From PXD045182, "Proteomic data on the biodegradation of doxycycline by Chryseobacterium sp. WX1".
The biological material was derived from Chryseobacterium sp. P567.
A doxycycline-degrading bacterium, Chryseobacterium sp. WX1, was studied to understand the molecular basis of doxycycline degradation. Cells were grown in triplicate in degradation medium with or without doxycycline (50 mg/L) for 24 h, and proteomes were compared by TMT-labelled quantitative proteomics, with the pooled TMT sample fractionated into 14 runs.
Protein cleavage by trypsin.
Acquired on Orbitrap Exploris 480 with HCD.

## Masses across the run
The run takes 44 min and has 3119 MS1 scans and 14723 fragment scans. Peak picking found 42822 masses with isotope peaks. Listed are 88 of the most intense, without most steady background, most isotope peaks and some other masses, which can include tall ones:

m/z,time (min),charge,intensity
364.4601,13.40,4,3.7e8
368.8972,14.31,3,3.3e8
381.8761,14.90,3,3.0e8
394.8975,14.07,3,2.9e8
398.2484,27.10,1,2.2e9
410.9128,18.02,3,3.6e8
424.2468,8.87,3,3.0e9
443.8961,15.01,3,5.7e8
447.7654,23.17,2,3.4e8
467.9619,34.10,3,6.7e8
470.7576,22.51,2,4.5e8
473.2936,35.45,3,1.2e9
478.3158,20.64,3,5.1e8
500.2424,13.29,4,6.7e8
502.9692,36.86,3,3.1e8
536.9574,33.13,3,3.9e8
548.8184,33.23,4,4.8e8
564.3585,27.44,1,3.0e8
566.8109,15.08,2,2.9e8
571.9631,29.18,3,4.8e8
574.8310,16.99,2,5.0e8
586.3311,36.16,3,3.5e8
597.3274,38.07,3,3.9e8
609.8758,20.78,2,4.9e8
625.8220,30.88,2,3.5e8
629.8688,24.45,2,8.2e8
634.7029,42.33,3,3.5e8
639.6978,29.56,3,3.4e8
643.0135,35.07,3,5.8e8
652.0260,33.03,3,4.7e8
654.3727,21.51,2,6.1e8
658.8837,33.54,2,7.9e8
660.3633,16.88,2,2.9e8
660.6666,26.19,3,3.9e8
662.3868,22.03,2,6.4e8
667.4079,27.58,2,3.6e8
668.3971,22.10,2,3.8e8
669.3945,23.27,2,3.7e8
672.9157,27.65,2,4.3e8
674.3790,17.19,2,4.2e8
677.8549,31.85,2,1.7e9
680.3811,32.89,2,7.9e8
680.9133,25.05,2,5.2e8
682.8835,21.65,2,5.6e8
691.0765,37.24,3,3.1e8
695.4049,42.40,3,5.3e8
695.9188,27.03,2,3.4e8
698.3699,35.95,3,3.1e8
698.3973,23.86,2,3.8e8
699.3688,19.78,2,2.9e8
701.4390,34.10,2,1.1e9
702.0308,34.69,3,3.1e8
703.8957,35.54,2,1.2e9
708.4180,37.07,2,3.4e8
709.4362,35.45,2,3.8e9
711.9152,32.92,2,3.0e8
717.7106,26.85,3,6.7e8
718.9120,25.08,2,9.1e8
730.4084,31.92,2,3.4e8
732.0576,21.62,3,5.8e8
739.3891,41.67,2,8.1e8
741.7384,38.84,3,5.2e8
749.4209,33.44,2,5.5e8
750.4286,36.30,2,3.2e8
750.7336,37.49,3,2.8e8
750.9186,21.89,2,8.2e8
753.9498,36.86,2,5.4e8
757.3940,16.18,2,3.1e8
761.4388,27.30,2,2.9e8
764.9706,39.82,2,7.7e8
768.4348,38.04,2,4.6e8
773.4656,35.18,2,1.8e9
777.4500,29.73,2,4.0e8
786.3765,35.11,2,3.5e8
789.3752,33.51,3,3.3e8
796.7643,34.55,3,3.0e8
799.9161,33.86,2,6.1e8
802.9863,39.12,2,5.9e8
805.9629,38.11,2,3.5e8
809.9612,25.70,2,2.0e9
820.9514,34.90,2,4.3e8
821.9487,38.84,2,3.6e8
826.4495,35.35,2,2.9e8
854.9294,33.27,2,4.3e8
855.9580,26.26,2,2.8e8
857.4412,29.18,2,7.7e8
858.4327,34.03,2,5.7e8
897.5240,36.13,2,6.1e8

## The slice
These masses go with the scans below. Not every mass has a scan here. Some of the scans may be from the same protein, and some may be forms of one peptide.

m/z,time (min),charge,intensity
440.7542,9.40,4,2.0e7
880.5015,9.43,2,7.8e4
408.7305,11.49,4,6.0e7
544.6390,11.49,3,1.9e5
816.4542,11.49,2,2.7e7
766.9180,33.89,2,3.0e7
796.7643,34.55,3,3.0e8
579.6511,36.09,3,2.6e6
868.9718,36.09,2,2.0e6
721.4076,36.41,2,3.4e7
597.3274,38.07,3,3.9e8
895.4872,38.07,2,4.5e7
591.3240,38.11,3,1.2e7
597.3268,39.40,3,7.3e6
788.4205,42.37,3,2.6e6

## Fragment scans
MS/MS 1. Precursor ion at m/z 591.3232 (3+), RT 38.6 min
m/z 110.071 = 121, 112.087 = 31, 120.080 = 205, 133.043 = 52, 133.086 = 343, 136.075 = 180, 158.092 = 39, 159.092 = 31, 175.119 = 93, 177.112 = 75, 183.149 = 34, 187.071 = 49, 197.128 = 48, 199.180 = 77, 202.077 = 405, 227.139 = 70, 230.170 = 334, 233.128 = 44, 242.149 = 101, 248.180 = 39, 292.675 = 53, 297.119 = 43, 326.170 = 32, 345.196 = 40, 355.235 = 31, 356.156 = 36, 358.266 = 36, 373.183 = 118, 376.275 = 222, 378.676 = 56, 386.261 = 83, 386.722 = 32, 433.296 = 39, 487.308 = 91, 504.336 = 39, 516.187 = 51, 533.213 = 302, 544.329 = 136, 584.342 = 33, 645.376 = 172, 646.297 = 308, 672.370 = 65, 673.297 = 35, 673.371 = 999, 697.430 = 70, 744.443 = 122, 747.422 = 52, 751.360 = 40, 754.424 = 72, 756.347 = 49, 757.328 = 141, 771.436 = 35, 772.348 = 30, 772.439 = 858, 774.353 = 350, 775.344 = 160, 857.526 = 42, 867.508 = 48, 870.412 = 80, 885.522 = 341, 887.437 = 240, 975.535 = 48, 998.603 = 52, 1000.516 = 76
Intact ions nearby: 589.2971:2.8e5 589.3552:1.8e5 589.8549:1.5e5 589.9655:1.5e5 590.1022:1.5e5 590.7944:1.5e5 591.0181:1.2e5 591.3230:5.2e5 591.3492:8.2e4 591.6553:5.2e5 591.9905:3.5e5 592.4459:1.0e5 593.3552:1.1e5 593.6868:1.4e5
Sequences that fit:
1) [TMT6plex]-GVTGEVLLQLC[Carbamidomethyl]ES[Dehydrated]R (uncertain)
2) [TMT6plex]-GVTGEVLLQLC[Carbamidomethyl]E[Dehydrated]SR (outside chance)
The doubt is over which residue is modified.
From: Small ribosomal subunit protein uS4 (rpsD, A0A1Z3W7N0, Chryseobacterium indologenes)
Annotation for the first candidate: 673.371 (b5), 772.439 (b6), 774.353 (y6), 885.522 (b7), 230.170 (tag ion), 646.297 (y5), 533.213 (y4), 887.437 (y7), 645.376 (a5), 757.328 (y6-NH3), 544.329 (b4), 744.443 (a6), 373.183 (y3), 242.149 (int(LQ)), 175.119 (y1), 487.308 (b3), 386.261 (b2), 870.412 (y7-NH3), 1000.516 (y8), 754.424 (b6-H2O), 378.676 (y6-H2O^2+), 133.043 (C(cam) immonium), 998.603 (b8), 516.187 (y4-NH3), 756.347 (y6-H2O), 187.071 (int(GE)), 867.508 (b7-H2O), 857.526 (a7), 158.092 (y1-NH3), 358.266 (a2), 356.156 (y3-NH3), 355.235 (int(LLQ)), 112.087 (R-NH3 immonium)

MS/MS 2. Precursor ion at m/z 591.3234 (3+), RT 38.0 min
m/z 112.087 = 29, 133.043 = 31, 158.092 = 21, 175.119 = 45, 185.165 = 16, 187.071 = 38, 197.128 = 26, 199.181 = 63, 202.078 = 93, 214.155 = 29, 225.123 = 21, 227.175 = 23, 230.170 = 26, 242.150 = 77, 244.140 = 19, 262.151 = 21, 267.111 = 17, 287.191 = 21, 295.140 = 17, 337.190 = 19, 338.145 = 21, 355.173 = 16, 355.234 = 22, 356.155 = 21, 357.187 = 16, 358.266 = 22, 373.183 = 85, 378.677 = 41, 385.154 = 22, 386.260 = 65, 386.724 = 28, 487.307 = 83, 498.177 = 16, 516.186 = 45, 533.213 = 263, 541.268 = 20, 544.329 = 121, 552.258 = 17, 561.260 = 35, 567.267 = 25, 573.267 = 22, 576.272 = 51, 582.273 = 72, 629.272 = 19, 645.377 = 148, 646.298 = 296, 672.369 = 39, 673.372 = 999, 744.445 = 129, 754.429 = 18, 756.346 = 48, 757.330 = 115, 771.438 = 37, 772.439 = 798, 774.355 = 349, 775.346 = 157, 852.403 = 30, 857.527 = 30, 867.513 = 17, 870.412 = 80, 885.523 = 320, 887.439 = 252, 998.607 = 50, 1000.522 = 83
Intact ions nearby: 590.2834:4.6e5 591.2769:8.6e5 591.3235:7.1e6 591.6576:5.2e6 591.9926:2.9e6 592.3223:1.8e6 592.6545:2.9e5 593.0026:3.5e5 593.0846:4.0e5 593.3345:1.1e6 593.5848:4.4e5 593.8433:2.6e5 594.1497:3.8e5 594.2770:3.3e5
Sequences that fit:
1) [TMT6plex]-GVTGEVLLQLC[Carbamidomethyl]E[Dehydrated]SR (uncertain)
2) [TMT6plex]-GVTGEVLLQLC[Carbamidomethyl]ES[Dehydrated]R (uncertain)
The doubt is over which residue is modified.
From: Small ribosomal subunit protein uS4 (rpsD, A0A1Z3W7N0, Chryseobacterium indologenes)
Annotation for the first candidate: 673.372 (b5), 772.439 (b6), 774.355 (y6), 885.523 (b7), 646.298 (y5), 533.213 (y4), 887.439 (y7), 645.377 (a5), 744.445 (a6), 544.329 (b4), 757.330 (y6-NH3), 373.183 (y3), 487.307 (b3), 1000.522 (y8), 870.412 (y7-NH3), 242.150 (int(LQ)), 386.260 (b2), 199.181 (int(LL-CO)), 998.607 (b8), 756.346 (y6-H2O), 175.119 (y1), 516.186 (y4-NH3), 378.677 (y6-H2O^2+), 187.071 (int(GE)), 133.043 (C(cam) immonium), 857.527 (a7), 112.087 (R-NH3 immonium), 214.155 (int(LQ-CO)), 230.170 (tag ion), 227.175 (int(LL)), 355.234 (int(LLQ)), 358.266 (a2), 385.154 (int(LC[Carbamidomethyl]E[Dehydrated])), 262.151 (y2), 158.092 (y1-NH3), 356.155 (y3-NH3), 287.191 (b1), 244.140 (y2-H2O), 629.272 (y5-NH3), 754.429 (b6-H2O), 267.111 (y4^2+), 867.513 (b7-H2O), 355.173 (y3-H2O)

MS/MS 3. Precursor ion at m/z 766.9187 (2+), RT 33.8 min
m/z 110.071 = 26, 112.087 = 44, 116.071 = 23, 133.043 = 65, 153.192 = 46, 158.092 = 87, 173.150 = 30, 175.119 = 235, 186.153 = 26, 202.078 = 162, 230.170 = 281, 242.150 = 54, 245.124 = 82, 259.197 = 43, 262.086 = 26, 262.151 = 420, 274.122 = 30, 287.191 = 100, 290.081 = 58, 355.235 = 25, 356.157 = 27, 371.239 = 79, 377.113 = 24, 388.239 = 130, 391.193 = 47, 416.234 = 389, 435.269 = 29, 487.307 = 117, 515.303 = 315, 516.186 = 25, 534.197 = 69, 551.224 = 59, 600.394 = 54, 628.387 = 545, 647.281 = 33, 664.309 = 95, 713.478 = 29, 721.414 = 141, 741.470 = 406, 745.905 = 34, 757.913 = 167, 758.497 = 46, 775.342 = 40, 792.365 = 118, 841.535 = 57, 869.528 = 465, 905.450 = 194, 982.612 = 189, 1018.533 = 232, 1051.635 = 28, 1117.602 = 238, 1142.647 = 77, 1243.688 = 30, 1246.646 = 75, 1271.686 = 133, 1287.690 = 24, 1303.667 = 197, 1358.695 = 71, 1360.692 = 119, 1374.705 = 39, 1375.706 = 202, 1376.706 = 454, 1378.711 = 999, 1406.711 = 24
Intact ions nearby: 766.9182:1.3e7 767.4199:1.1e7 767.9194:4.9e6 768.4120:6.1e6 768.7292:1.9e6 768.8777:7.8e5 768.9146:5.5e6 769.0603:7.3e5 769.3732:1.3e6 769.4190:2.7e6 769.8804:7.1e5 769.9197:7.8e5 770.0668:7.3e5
Sequences that fit:
1) [TMT6plex]-GEVLLQLC[Carbamidomethyl]ESR (secure)
From: Small ribosomal subunit protein uS4 (rpsD, A0A1Z3W7N0, Chryseobacterium indologenes)
Annotation: 628.387 (b4), 869.528 (b6), 262.151 (y2), 741.470 (b5), 416.234 (b2), 515.303 (b3), 230.170 (tag ion), 1117.602 (y9), 175.119 (y1), 1018.533 (y8), 905.450 (y7), 982.612 (b7), 757.913 (p-H2O^2+), 1271.686 (b9), 388.239 (a2), 792.365 (y6), 487.307 (a3), 287.191 (b1), 664.309 (y5), 158.092 (y1-NH3), 245.124 (y2-NH3), 1142.647 (b8), 1246.646 (y10), 534.197 (y4-NH3), 133.043 (C(cam) immonium), 551.224 (y4), 290.081 (int(C[Carbamidomethyl]E)), 841.535 (a6), 600.394 (a4), 242.150 (int(LQ)), 391.193 (y3), 112.087 (R-NH3 immonium), 259.197 (a1), 775.342 (y6-NH3), 647.281 (y5-NH3), 274.122 (int(LC[Carbamidomethyl])), 1243.688 (a9), 713.478 (a5), 262.086 (int(C[Carbamidomethyl]E-CO)), 355.235 (int(LLQ)), 377.113 (int(C[Carbamidomethyl]ES))

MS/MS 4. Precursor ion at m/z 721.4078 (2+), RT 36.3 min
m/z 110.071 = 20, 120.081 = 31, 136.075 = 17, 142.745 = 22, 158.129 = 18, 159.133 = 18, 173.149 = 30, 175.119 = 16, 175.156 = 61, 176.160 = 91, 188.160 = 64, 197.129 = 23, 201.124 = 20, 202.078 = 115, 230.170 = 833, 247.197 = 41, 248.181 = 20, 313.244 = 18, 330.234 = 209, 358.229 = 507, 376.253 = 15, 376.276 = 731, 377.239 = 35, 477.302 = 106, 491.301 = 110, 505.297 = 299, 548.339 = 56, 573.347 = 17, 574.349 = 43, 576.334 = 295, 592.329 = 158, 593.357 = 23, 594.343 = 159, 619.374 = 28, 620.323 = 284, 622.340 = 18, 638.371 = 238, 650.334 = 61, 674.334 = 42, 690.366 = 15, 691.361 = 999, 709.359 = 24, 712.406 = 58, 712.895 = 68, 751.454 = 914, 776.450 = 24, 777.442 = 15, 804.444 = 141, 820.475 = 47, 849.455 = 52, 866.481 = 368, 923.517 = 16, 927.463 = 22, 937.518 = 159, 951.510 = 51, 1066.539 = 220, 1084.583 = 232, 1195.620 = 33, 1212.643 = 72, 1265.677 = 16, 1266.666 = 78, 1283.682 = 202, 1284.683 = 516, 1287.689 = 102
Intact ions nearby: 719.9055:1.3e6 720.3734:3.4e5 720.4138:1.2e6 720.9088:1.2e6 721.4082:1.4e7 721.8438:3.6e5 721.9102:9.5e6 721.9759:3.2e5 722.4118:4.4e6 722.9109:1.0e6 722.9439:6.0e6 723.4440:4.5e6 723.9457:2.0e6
Sequences that fit:
1) [TMT6plex]-QFAN[Deamidated]LFDK[TMT6plex] (secure)
From: a variant or close relative of Small ribosomal subunit protein uS4 (rpsD, A0A1Z3W7N0, Chryseobacterium indologenes)
Annotation: 691.361 (b4), 751.454 (y4), 230.170 (tag ion), 376.276 (y1), 358.229 (b1), 866.481 (y5), 505.297 (b2), 576.334 (b3), 638.371 (y3), 1084.583 (y7), 1066.539 (b7), 330.234 (a1), 937.518 (y6), 804.444 (b5), 491.301 (y2), 477.302 (a2), 712.895 (p-NH3^2+), 712.406 (p-H2O^2+), 548.339 (a3), 849.455 (y5-NH3), 951.510 (b6), 674.334 (b4-NH3), 120.081 (F immonium), 776.450 (a5), 923.517 (a6)

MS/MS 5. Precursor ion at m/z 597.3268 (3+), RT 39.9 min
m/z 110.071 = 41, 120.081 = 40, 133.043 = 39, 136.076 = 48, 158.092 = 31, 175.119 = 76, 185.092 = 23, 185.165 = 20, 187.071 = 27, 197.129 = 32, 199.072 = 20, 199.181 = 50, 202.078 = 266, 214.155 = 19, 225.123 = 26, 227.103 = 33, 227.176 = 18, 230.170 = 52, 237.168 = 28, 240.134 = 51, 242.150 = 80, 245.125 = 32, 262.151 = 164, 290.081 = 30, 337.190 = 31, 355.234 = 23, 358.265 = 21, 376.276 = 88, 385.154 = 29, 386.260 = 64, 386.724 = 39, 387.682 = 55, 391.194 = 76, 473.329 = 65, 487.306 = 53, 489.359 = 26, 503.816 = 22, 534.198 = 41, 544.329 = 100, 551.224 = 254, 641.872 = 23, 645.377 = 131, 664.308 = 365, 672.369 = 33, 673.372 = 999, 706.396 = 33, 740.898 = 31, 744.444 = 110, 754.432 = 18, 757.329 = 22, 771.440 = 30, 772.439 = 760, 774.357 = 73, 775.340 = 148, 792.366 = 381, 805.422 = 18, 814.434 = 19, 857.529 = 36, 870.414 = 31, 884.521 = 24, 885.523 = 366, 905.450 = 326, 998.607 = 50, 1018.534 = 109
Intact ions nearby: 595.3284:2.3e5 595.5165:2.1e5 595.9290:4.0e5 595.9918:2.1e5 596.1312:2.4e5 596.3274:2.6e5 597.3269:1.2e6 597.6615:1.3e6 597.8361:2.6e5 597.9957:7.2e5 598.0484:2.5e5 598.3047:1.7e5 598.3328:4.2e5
Against scan 3, the neutral mass is about 257.14 Da heavier. The peaks in common include scan 3's y1, y2, y3, y4, y5, y6, y7 and y8. Shifted by that mass: that scan's b1 to 544.329 (b4 here), b2 to 673.372 (b5 here), b3 to 772.439 (b6 here), b4 to 885.523 (b7 here), b5 to 998.607 (b8 here).
Sequences that fit:
1) [TMT6plex]-GVTGEVLLQLC[Carbamidomethyl]ESR (secure)
From: Small ribosomal subunit protein uS4 (rpsD, A0A1Z3W7N0, Chryseobacterium indologenes)
Annotation: 673.372 (b5), 772.439 (b6), 792.366 (y6), 885.523 (b7), 664.308 (y5), 905.450 (y7), 551.224 (y4), 262.151 (y2), 775.340 (y6-NH3), 645.377 (a5), 744.444 (a6), 1018.534 (y8), 544.329 (b4), 242.150 (int(LQ)), 391.194 (y3), 175.119 (y1), 774.357 (y6-H2O), 386.260 (b2), 387.682 (y6-H2O^2+), 487.306 (b3), 230.170 (tag ion), 199.181 (int(LL-CO)), 998.607 (b8), 534.198 (y4-NH3), 133.043 (C(cam) immonium), 857.529 (a7), 245.125 (y2-NH3), 158.092 (y1-NH3), 290.081 (int(C[Carbamidomethyl]E)), 187.071 (int(GE)), 355.234 (int(LLQ)), 358.265 (a2), 214.155 (int(LQ-CO)), 227.176 (int(LL)), 754.432 (b6-H2O)

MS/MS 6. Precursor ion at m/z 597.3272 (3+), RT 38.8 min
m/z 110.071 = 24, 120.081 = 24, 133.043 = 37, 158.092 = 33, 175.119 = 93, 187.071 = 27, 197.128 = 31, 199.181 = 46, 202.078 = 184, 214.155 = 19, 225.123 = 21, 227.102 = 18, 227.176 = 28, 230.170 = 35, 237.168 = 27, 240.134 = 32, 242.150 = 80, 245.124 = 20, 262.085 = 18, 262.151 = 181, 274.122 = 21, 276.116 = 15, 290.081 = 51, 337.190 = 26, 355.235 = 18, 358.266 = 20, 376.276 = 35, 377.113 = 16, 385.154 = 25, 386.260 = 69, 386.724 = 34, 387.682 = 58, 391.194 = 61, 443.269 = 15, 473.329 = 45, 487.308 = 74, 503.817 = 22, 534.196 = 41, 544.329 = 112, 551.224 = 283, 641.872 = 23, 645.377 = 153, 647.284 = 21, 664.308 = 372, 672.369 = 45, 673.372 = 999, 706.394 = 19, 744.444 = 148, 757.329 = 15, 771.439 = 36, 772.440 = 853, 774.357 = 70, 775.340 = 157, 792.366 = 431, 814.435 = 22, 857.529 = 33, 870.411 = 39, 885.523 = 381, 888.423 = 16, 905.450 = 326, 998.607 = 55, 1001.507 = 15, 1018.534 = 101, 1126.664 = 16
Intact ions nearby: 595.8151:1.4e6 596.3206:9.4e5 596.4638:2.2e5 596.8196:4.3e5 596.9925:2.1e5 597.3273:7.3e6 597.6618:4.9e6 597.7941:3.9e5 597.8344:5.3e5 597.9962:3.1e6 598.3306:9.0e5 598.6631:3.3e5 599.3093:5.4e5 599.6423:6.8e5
Same precursor as scan 5. Recurring here: that scan's y1, y2, y3, y4, y5, y6, y7 and y8.
Sequences that fit:
1) [TMT6plex]-GVTGEVLLQLC[Carbamidomethyl]ESR (secure)
From: Small ribosomal subunit protein uS4 (rpsD, A0A1Z3W7N0, Chryseobacterium indologenes)
Annotation: 673.372 (b5), 772.440 (b6), 792.366 (y6), 885.523 (b7), 664.308 (y5), 905.450 (y7), 551.224 (y4), 262.151 (y2), 775.340 (y6-NH3), 645.377 (a5), 744.444 (a6), 544.329 (b4), 1018.534 (y8), 175.119 (y1), 242.150 (int(LQ)), 487.308 (b3), 774.357 (y6-H2O), 386.260 (b2), 391.194 (y3), 387.682 (y6-H2O^2+), 998.607 (b8), 290.081 (int(C[Carbamidomethyl]E)), 199.181 (int(LL-CO)), 534.196 (y4-NH3), 133.043 (C(cam) immonium), 230.170 (tag ion), 158.092 (y1-NH3), 857.529 (a7), 227.176 (int(LL)), 187.071 (int(GE)), 647.284 (y5-NH3), 274.122 (int(LC[Carbamidomethyl])), 358.266 (a2), 245.124 (y2-NH3), 214.155 (int(LQ-CO)), 262.085 (int(C[Carbamidomethyl]E-CO)), 355.235 (int(LLQ)), 888.423 (y7-NH3), 1126.664 (b9), 377.113 (int(C[Carbamidomethyl]ES)), 1001.507 (y8-NH3), 276.116 (y4^2+)

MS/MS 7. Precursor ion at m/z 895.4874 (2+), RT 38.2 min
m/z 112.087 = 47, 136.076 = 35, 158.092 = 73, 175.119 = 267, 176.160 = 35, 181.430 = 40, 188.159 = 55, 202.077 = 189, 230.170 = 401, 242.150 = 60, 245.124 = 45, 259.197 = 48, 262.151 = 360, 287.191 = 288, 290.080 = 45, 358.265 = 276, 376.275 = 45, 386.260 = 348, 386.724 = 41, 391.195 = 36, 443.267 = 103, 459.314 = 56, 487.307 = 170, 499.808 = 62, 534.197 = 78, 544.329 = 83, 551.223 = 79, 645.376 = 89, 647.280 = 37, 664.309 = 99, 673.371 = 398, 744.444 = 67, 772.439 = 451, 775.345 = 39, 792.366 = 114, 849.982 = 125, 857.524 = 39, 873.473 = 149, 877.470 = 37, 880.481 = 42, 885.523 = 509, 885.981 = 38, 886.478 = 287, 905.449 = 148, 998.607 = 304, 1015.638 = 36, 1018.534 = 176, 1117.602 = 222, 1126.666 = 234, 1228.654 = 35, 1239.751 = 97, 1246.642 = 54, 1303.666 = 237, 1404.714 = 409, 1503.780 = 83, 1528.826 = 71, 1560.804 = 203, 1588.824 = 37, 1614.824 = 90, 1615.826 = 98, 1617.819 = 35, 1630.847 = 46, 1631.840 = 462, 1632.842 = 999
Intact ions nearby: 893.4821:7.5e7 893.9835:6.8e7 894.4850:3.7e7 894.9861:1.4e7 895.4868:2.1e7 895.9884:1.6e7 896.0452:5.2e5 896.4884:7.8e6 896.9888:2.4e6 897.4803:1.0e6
The same neutral mass as scan 6, in a different charge state. Shared peaks include scan 6's y1, y2, y3, y4, y5, y6, y7 and y8.
Sequences that fit:
1) [TMT6plex]-GVTGEVLLQLC[Carbamidomethyl]ESR (secure)
From: Small ribosomal subunit protein uS4 (rpsD, A0A1Z3W7N0, Chryseobacterium indologenes)
Annotation: 885.523 (b7), 772.439 (b6), 1404.714 (y12), 230.170 (tag ion), 673.371 (b5), 262.151 (y2), 386.260 (b2), 998.607 (b8), 287.191 (b1), 886.478 (p-H2O^2+), 358.265 (a2), 175.119 (y1), 1303.666 (y11), 1126.666 (b9), 1117.602 (y9), 1018.534 (y8), 487.307 (b3), 905.449 (y7), 792.366 (y6), 664.309 (y5), 1239.751 (b10), 645.376 (a5), 1503.780 (y13), 544.329 (b4), 551.223 (y4), 534.197 (y4-NH3), 158.092 (y1-NH3), 1528.826 (b12), 744.444 (a6), 242.150 (int(LQ)), 459.314 (a3), 1246.642 (y10), 259.197 (a1), 112.087 (R-NH3 immonium), 290.080 (int(C[Carbamidomethyl]E)), 245.124 (y2-NH3), 857.524 (a7), 775.345 (y6-NH3), 647.280 (y5-NH3), 391.195 (y3)

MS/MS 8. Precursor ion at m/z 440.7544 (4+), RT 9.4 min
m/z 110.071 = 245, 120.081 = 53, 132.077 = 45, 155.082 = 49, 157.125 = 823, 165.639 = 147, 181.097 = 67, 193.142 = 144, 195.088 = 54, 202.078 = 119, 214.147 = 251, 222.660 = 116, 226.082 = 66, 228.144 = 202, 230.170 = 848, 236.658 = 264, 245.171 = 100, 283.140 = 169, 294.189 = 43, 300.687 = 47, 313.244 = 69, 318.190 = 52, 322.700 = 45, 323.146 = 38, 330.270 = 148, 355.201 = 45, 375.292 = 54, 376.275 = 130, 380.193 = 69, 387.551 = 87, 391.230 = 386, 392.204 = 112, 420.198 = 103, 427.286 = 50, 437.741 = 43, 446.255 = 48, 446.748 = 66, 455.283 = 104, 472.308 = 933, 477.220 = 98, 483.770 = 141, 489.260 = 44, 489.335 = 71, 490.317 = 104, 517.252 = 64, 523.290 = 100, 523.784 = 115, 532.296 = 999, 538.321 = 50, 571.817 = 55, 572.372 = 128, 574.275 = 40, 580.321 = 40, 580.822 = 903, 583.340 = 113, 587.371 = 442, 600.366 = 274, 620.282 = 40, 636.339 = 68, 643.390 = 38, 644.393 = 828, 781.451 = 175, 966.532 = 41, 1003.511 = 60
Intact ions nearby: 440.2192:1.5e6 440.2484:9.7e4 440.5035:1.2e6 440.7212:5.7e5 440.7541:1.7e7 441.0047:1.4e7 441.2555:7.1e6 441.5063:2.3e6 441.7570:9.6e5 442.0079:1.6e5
Sequences that fit:
1) K[TMT6plex]NQPPGQHGPNK[TMT6plex] (probable)
From: Small ribosomal subunit protein uS4 (rpsD, A0A1Z3W7N0, Chryseobacterium indologenes)
Annotation: 532.296 (y8^2+), 472.308 (b2), 580.822 (y9^2+), 230.170 (tag ion), 644.393 (y4), 587.371 (y3), 391.230 (y5^2+), 600.366 (b3), 236.658 (b2^2+), 110.071 (H immonium), 228.144 (b2-NH3^2+), 781.451 (y5), 283.140 (int(PGQ)), 330.270 (a1), 483.770 (y7^2+), 376.275 (y1), 572.372 (a3), 523.784 (y8-NH3^2+), 583.340 (b3-NH3), 490.317 (y2), 455.283 (b2-NH3), 420.198 (int(PGQH)), 477.220 (int(PGQHG)), 387.551 (y9^3+), 380.193 (int(QPPG)), 636.339 (y10-NH3^2+), 446.748 (y6-NH3^2+), 517.252 (int(PPGQH)), 195.088 (int(HG)), 155.082 (int(PG)), 300.687 (b3^2+), 322.700 (y4^2+), 355.201 (y8^3+), 294.189 (y3^2+), 966.532 (y7), 574.275 (int(PPGQHG)), 323.146 (int(GQH))

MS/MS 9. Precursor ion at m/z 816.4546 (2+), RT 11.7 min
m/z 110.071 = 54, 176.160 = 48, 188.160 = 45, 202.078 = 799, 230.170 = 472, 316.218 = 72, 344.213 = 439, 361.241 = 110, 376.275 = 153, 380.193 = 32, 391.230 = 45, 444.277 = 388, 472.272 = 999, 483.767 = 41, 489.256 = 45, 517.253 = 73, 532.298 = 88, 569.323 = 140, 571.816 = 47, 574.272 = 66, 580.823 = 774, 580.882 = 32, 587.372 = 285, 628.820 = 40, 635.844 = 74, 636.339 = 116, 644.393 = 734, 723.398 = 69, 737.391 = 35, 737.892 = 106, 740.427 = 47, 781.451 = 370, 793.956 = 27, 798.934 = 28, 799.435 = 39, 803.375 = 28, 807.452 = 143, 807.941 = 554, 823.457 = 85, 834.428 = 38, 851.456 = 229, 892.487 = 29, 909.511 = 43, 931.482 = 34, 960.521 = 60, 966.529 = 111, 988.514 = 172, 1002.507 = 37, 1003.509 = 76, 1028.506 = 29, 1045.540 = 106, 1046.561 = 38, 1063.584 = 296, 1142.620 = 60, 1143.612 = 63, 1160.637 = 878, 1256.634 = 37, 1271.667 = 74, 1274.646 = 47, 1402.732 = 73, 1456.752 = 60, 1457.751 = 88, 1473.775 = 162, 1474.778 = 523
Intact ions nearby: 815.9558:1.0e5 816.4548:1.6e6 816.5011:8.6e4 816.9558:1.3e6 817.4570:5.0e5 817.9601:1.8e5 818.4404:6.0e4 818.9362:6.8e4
Relative to scan 8, the neutral mass is about 128.09 Da lighter. The peaks in common include that scan's y3, y4, y5, y5^2+, y7, y7^2+, y8^2+ and y9^2+. Shifted by that mass: that scan's b2 to 344.213 (b1 here), b3 to 472.272 (b2 here).
Sequences that fit:
1) [TMT6plex]-NQPPGQHGPNK[TMT6plex] (secure)
From: Small ribosomal subunit protein uS4 (rpsD, A0A1Z3W7N0, Chryseobacterium indologenes)
Annotation: 472.272 (b2), 1160.637 (y9), 580.823 (y9^2+), 644.393 (y4), 807.941 (p-NH3^2+), 230.170 (tag ion), 344.213 (b1), 444.277 (a2), 781.451 (y5), 1063.584 (y8), 587.372 (y3), 851.456 (b6), 988.514 (b7), 376.275 (y1), 807.452 (p-H2O^2+), 569.323 (b3), 636.339 (y10-NH3^2+), 966.529 (y7), 1045.540 (b8), 532.298 (y8^2+), 823.457 (a6), 1271.667 (y10-NH3), 517.253 (int(PPGQH)), 316.218 (a1), 723.398 (b5), 574.272 (int(PPGQHG)), 1143.612 (y9-NH3), 960.521 (a7), 110.071 (H immonium), 391.230 (y5^2+), 909.511 (y6), 483.767 (y7^2+), 628.820 (b10^2+), 1046.561 (y8-NH3), 834.428 (b6-NH3), 1256.634 (b10), 380.193 (int(QPPG)), 892.487 (y6-NH3), 1028.506 (b8-NH3)

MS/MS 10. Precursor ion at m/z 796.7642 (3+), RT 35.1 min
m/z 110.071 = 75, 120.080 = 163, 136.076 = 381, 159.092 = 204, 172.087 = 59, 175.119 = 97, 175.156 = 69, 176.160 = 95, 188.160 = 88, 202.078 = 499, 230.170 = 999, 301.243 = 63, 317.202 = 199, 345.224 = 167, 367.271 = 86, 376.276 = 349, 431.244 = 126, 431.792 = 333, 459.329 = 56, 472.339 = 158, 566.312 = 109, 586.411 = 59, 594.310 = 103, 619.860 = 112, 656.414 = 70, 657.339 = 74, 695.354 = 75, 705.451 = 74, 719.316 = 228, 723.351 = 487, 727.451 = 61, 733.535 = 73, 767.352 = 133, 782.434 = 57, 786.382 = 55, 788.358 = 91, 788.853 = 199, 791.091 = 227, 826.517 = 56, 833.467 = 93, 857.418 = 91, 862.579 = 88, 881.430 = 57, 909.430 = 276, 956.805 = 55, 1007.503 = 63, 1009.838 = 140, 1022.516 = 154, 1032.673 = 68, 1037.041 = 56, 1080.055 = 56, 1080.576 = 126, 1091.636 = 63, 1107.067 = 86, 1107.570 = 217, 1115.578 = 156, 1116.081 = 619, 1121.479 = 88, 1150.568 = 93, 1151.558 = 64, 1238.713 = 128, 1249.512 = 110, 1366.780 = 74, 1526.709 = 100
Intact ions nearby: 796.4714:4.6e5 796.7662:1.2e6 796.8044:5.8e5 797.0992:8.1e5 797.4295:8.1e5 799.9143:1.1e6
Sequences that fit:
1) [TMT6plex]-SNYEWLQFNDEK[TMT6plex]K[TMT6plex] (secure)
From: Small ribosomal subunit protein uS4 (rpsD, A0A1Z3W7N0, Chryseobacterium indologenes)
Annotation: 230.170 (tag ion), 723.351 (b4), 136.076 (Y immonium), 376.276 (y1), 431.792 (y3^2+), 909.430 (b5), 791.091 (p-NH3^3+), 159.092 (W immonium), 317.202 (b1), 120.080 (F immonium), 1022.516 (b6), 1238.713 (y6), 431.244 (b2), 619.860 (y6^2+), 566.312 (a3), 594.310 (b3), 1526.709 (b10), 1150.568 (b7), 833.467 (y9^2+), 862.579 (y3), 367.271 (y2^2+), 695.354 (a4), 1366.780 (y7), 733.535 (y2), 1091.636 (y5), 881.430 (a5)

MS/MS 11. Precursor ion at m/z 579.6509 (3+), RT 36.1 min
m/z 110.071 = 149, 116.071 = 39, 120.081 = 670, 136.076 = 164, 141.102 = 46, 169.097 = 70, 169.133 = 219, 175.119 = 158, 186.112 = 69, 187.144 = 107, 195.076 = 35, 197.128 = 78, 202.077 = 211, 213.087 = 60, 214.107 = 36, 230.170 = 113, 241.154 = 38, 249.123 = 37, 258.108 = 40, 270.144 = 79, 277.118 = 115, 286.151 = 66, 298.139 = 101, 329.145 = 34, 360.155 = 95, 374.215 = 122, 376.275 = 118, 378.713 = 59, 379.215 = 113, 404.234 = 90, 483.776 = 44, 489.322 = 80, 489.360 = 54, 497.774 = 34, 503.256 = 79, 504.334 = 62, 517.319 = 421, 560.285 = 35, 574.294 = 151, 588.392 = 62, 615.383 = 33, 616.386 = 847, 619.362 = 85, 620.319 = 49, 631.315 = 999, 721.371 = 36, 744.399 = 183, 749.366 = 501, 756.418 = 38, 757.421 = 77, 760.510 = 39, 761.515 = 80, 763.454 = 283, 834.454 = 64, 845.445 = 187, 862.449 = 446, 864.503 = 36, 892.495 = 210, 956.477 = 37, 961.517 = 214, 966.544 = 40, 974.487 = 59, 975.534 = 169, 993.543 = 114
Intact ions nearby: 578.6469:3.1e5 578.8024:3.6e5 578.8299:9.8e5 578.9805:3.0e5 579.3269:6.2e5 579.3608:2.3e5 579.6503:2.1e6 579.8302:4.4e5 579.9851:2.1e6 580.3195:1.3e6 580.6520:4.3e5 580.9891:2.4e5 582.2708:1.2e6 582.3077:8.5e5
Sequences that fit:
1) [TMT6plex]-SSLVFETIGAEAQR (secure)
From: UvrABC system protein A (EU348_20495, A0A411DSR1, Chryseobacterium indologenes)
Annotation: 631.315 (y6), 616.386 (b4), 120.081 (F immonium), 517.319 (b3), 763.454 (b5), 892.495 (b6), 845.445 (y8), 744.399 (y7), 975.534 (b7-H2O), 175.119 (y1), 574.294 (y5), 374.215 (y3), 277.118 (int(FE)), 993.543 (b7), 230.170 (tag ion), 404.234 (b2), 489.322 (a3), 503.256 (y4), 286.151 (y2-NH3), 588.392 (a4), 974.487 (y9), 258.108 (int(GAE)), 249.123 (int(FE-CO)), 956.477 (y9-H2O), 864.503 (a6), 329.145 (int(EAQ))

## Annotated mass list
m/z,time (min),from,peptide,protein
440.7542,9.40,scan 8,K[TMT6plex]NQPPGQHGPNK[TMT6plex],rpsD
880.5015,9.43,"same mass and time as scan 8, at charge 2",K[TMT6plex]NQPPGQHGPNK[TMT6plex],rpsD
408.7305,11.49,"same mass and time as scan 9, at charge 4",[TMT6plex]-NQPPGQHGPNK[TMT6plex],rpsD
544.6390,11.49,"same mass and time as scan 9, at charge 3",[TMT6plex]-NQPPGQHGPNK[TMT6plex],rpsD
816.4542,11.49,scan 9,[TMT6plex]-NQPPGQHGPNK[TMT6plex],rpsD
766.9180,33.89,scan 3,[TMT6plex]-GEVLLQLC[Carbamidomethyl]ESR,rpsD
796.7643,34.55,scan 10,[TMT6plex]-SNYEWLQFNDEK[TMT6plex]K[TMT6plex],rpsD
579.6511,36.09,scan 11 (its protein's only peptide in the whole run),[TMT6plex]-SSLVFETIGAEAQR,UvrABC system protein A (A0A411DSR1) (rests on one peptide)
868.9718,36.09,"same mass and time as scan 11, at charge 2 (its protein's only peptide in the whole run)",[TMT6plex]-SSLVFETIGAEAQR,UvrABC system protein A (A0A411DSR1) (rests on one peptide)
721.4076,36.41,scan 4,[TMT6plex]-QFAN[Deamidated]LFDK[TMT6plex],a variant or close relative of rpsD
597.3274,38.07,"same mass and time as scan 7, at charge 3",[TMT6plex]-GVTGEVLLQLC[Carbamidomethyl]ESR,rpsD
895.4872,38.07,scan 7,[TMT6plex]-GVTGEVLLQLC[Carbamidomethyl]ESR,rpsD
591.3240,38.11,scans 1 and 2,[TMT6plex]-GVTGEVLLQLC[Carbamidomethyl]ES[Dehydrated]R (site uncertain),rpsD
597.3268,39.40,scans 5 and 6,[TMT6plex]-GVTGEVLLQLC[Carbamidomethyl]ESR,rpsD
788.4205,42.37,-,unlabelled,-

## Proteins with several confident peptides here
- Scans 1, 2, 3, 4, 5, 6, 7, 8, 9 and 10: 6 peptides of Small ribosomal subunit protein uS4 (rpsD, A0A1Z3W7N0, Chryseobacterium indologenes) or of its close relatives.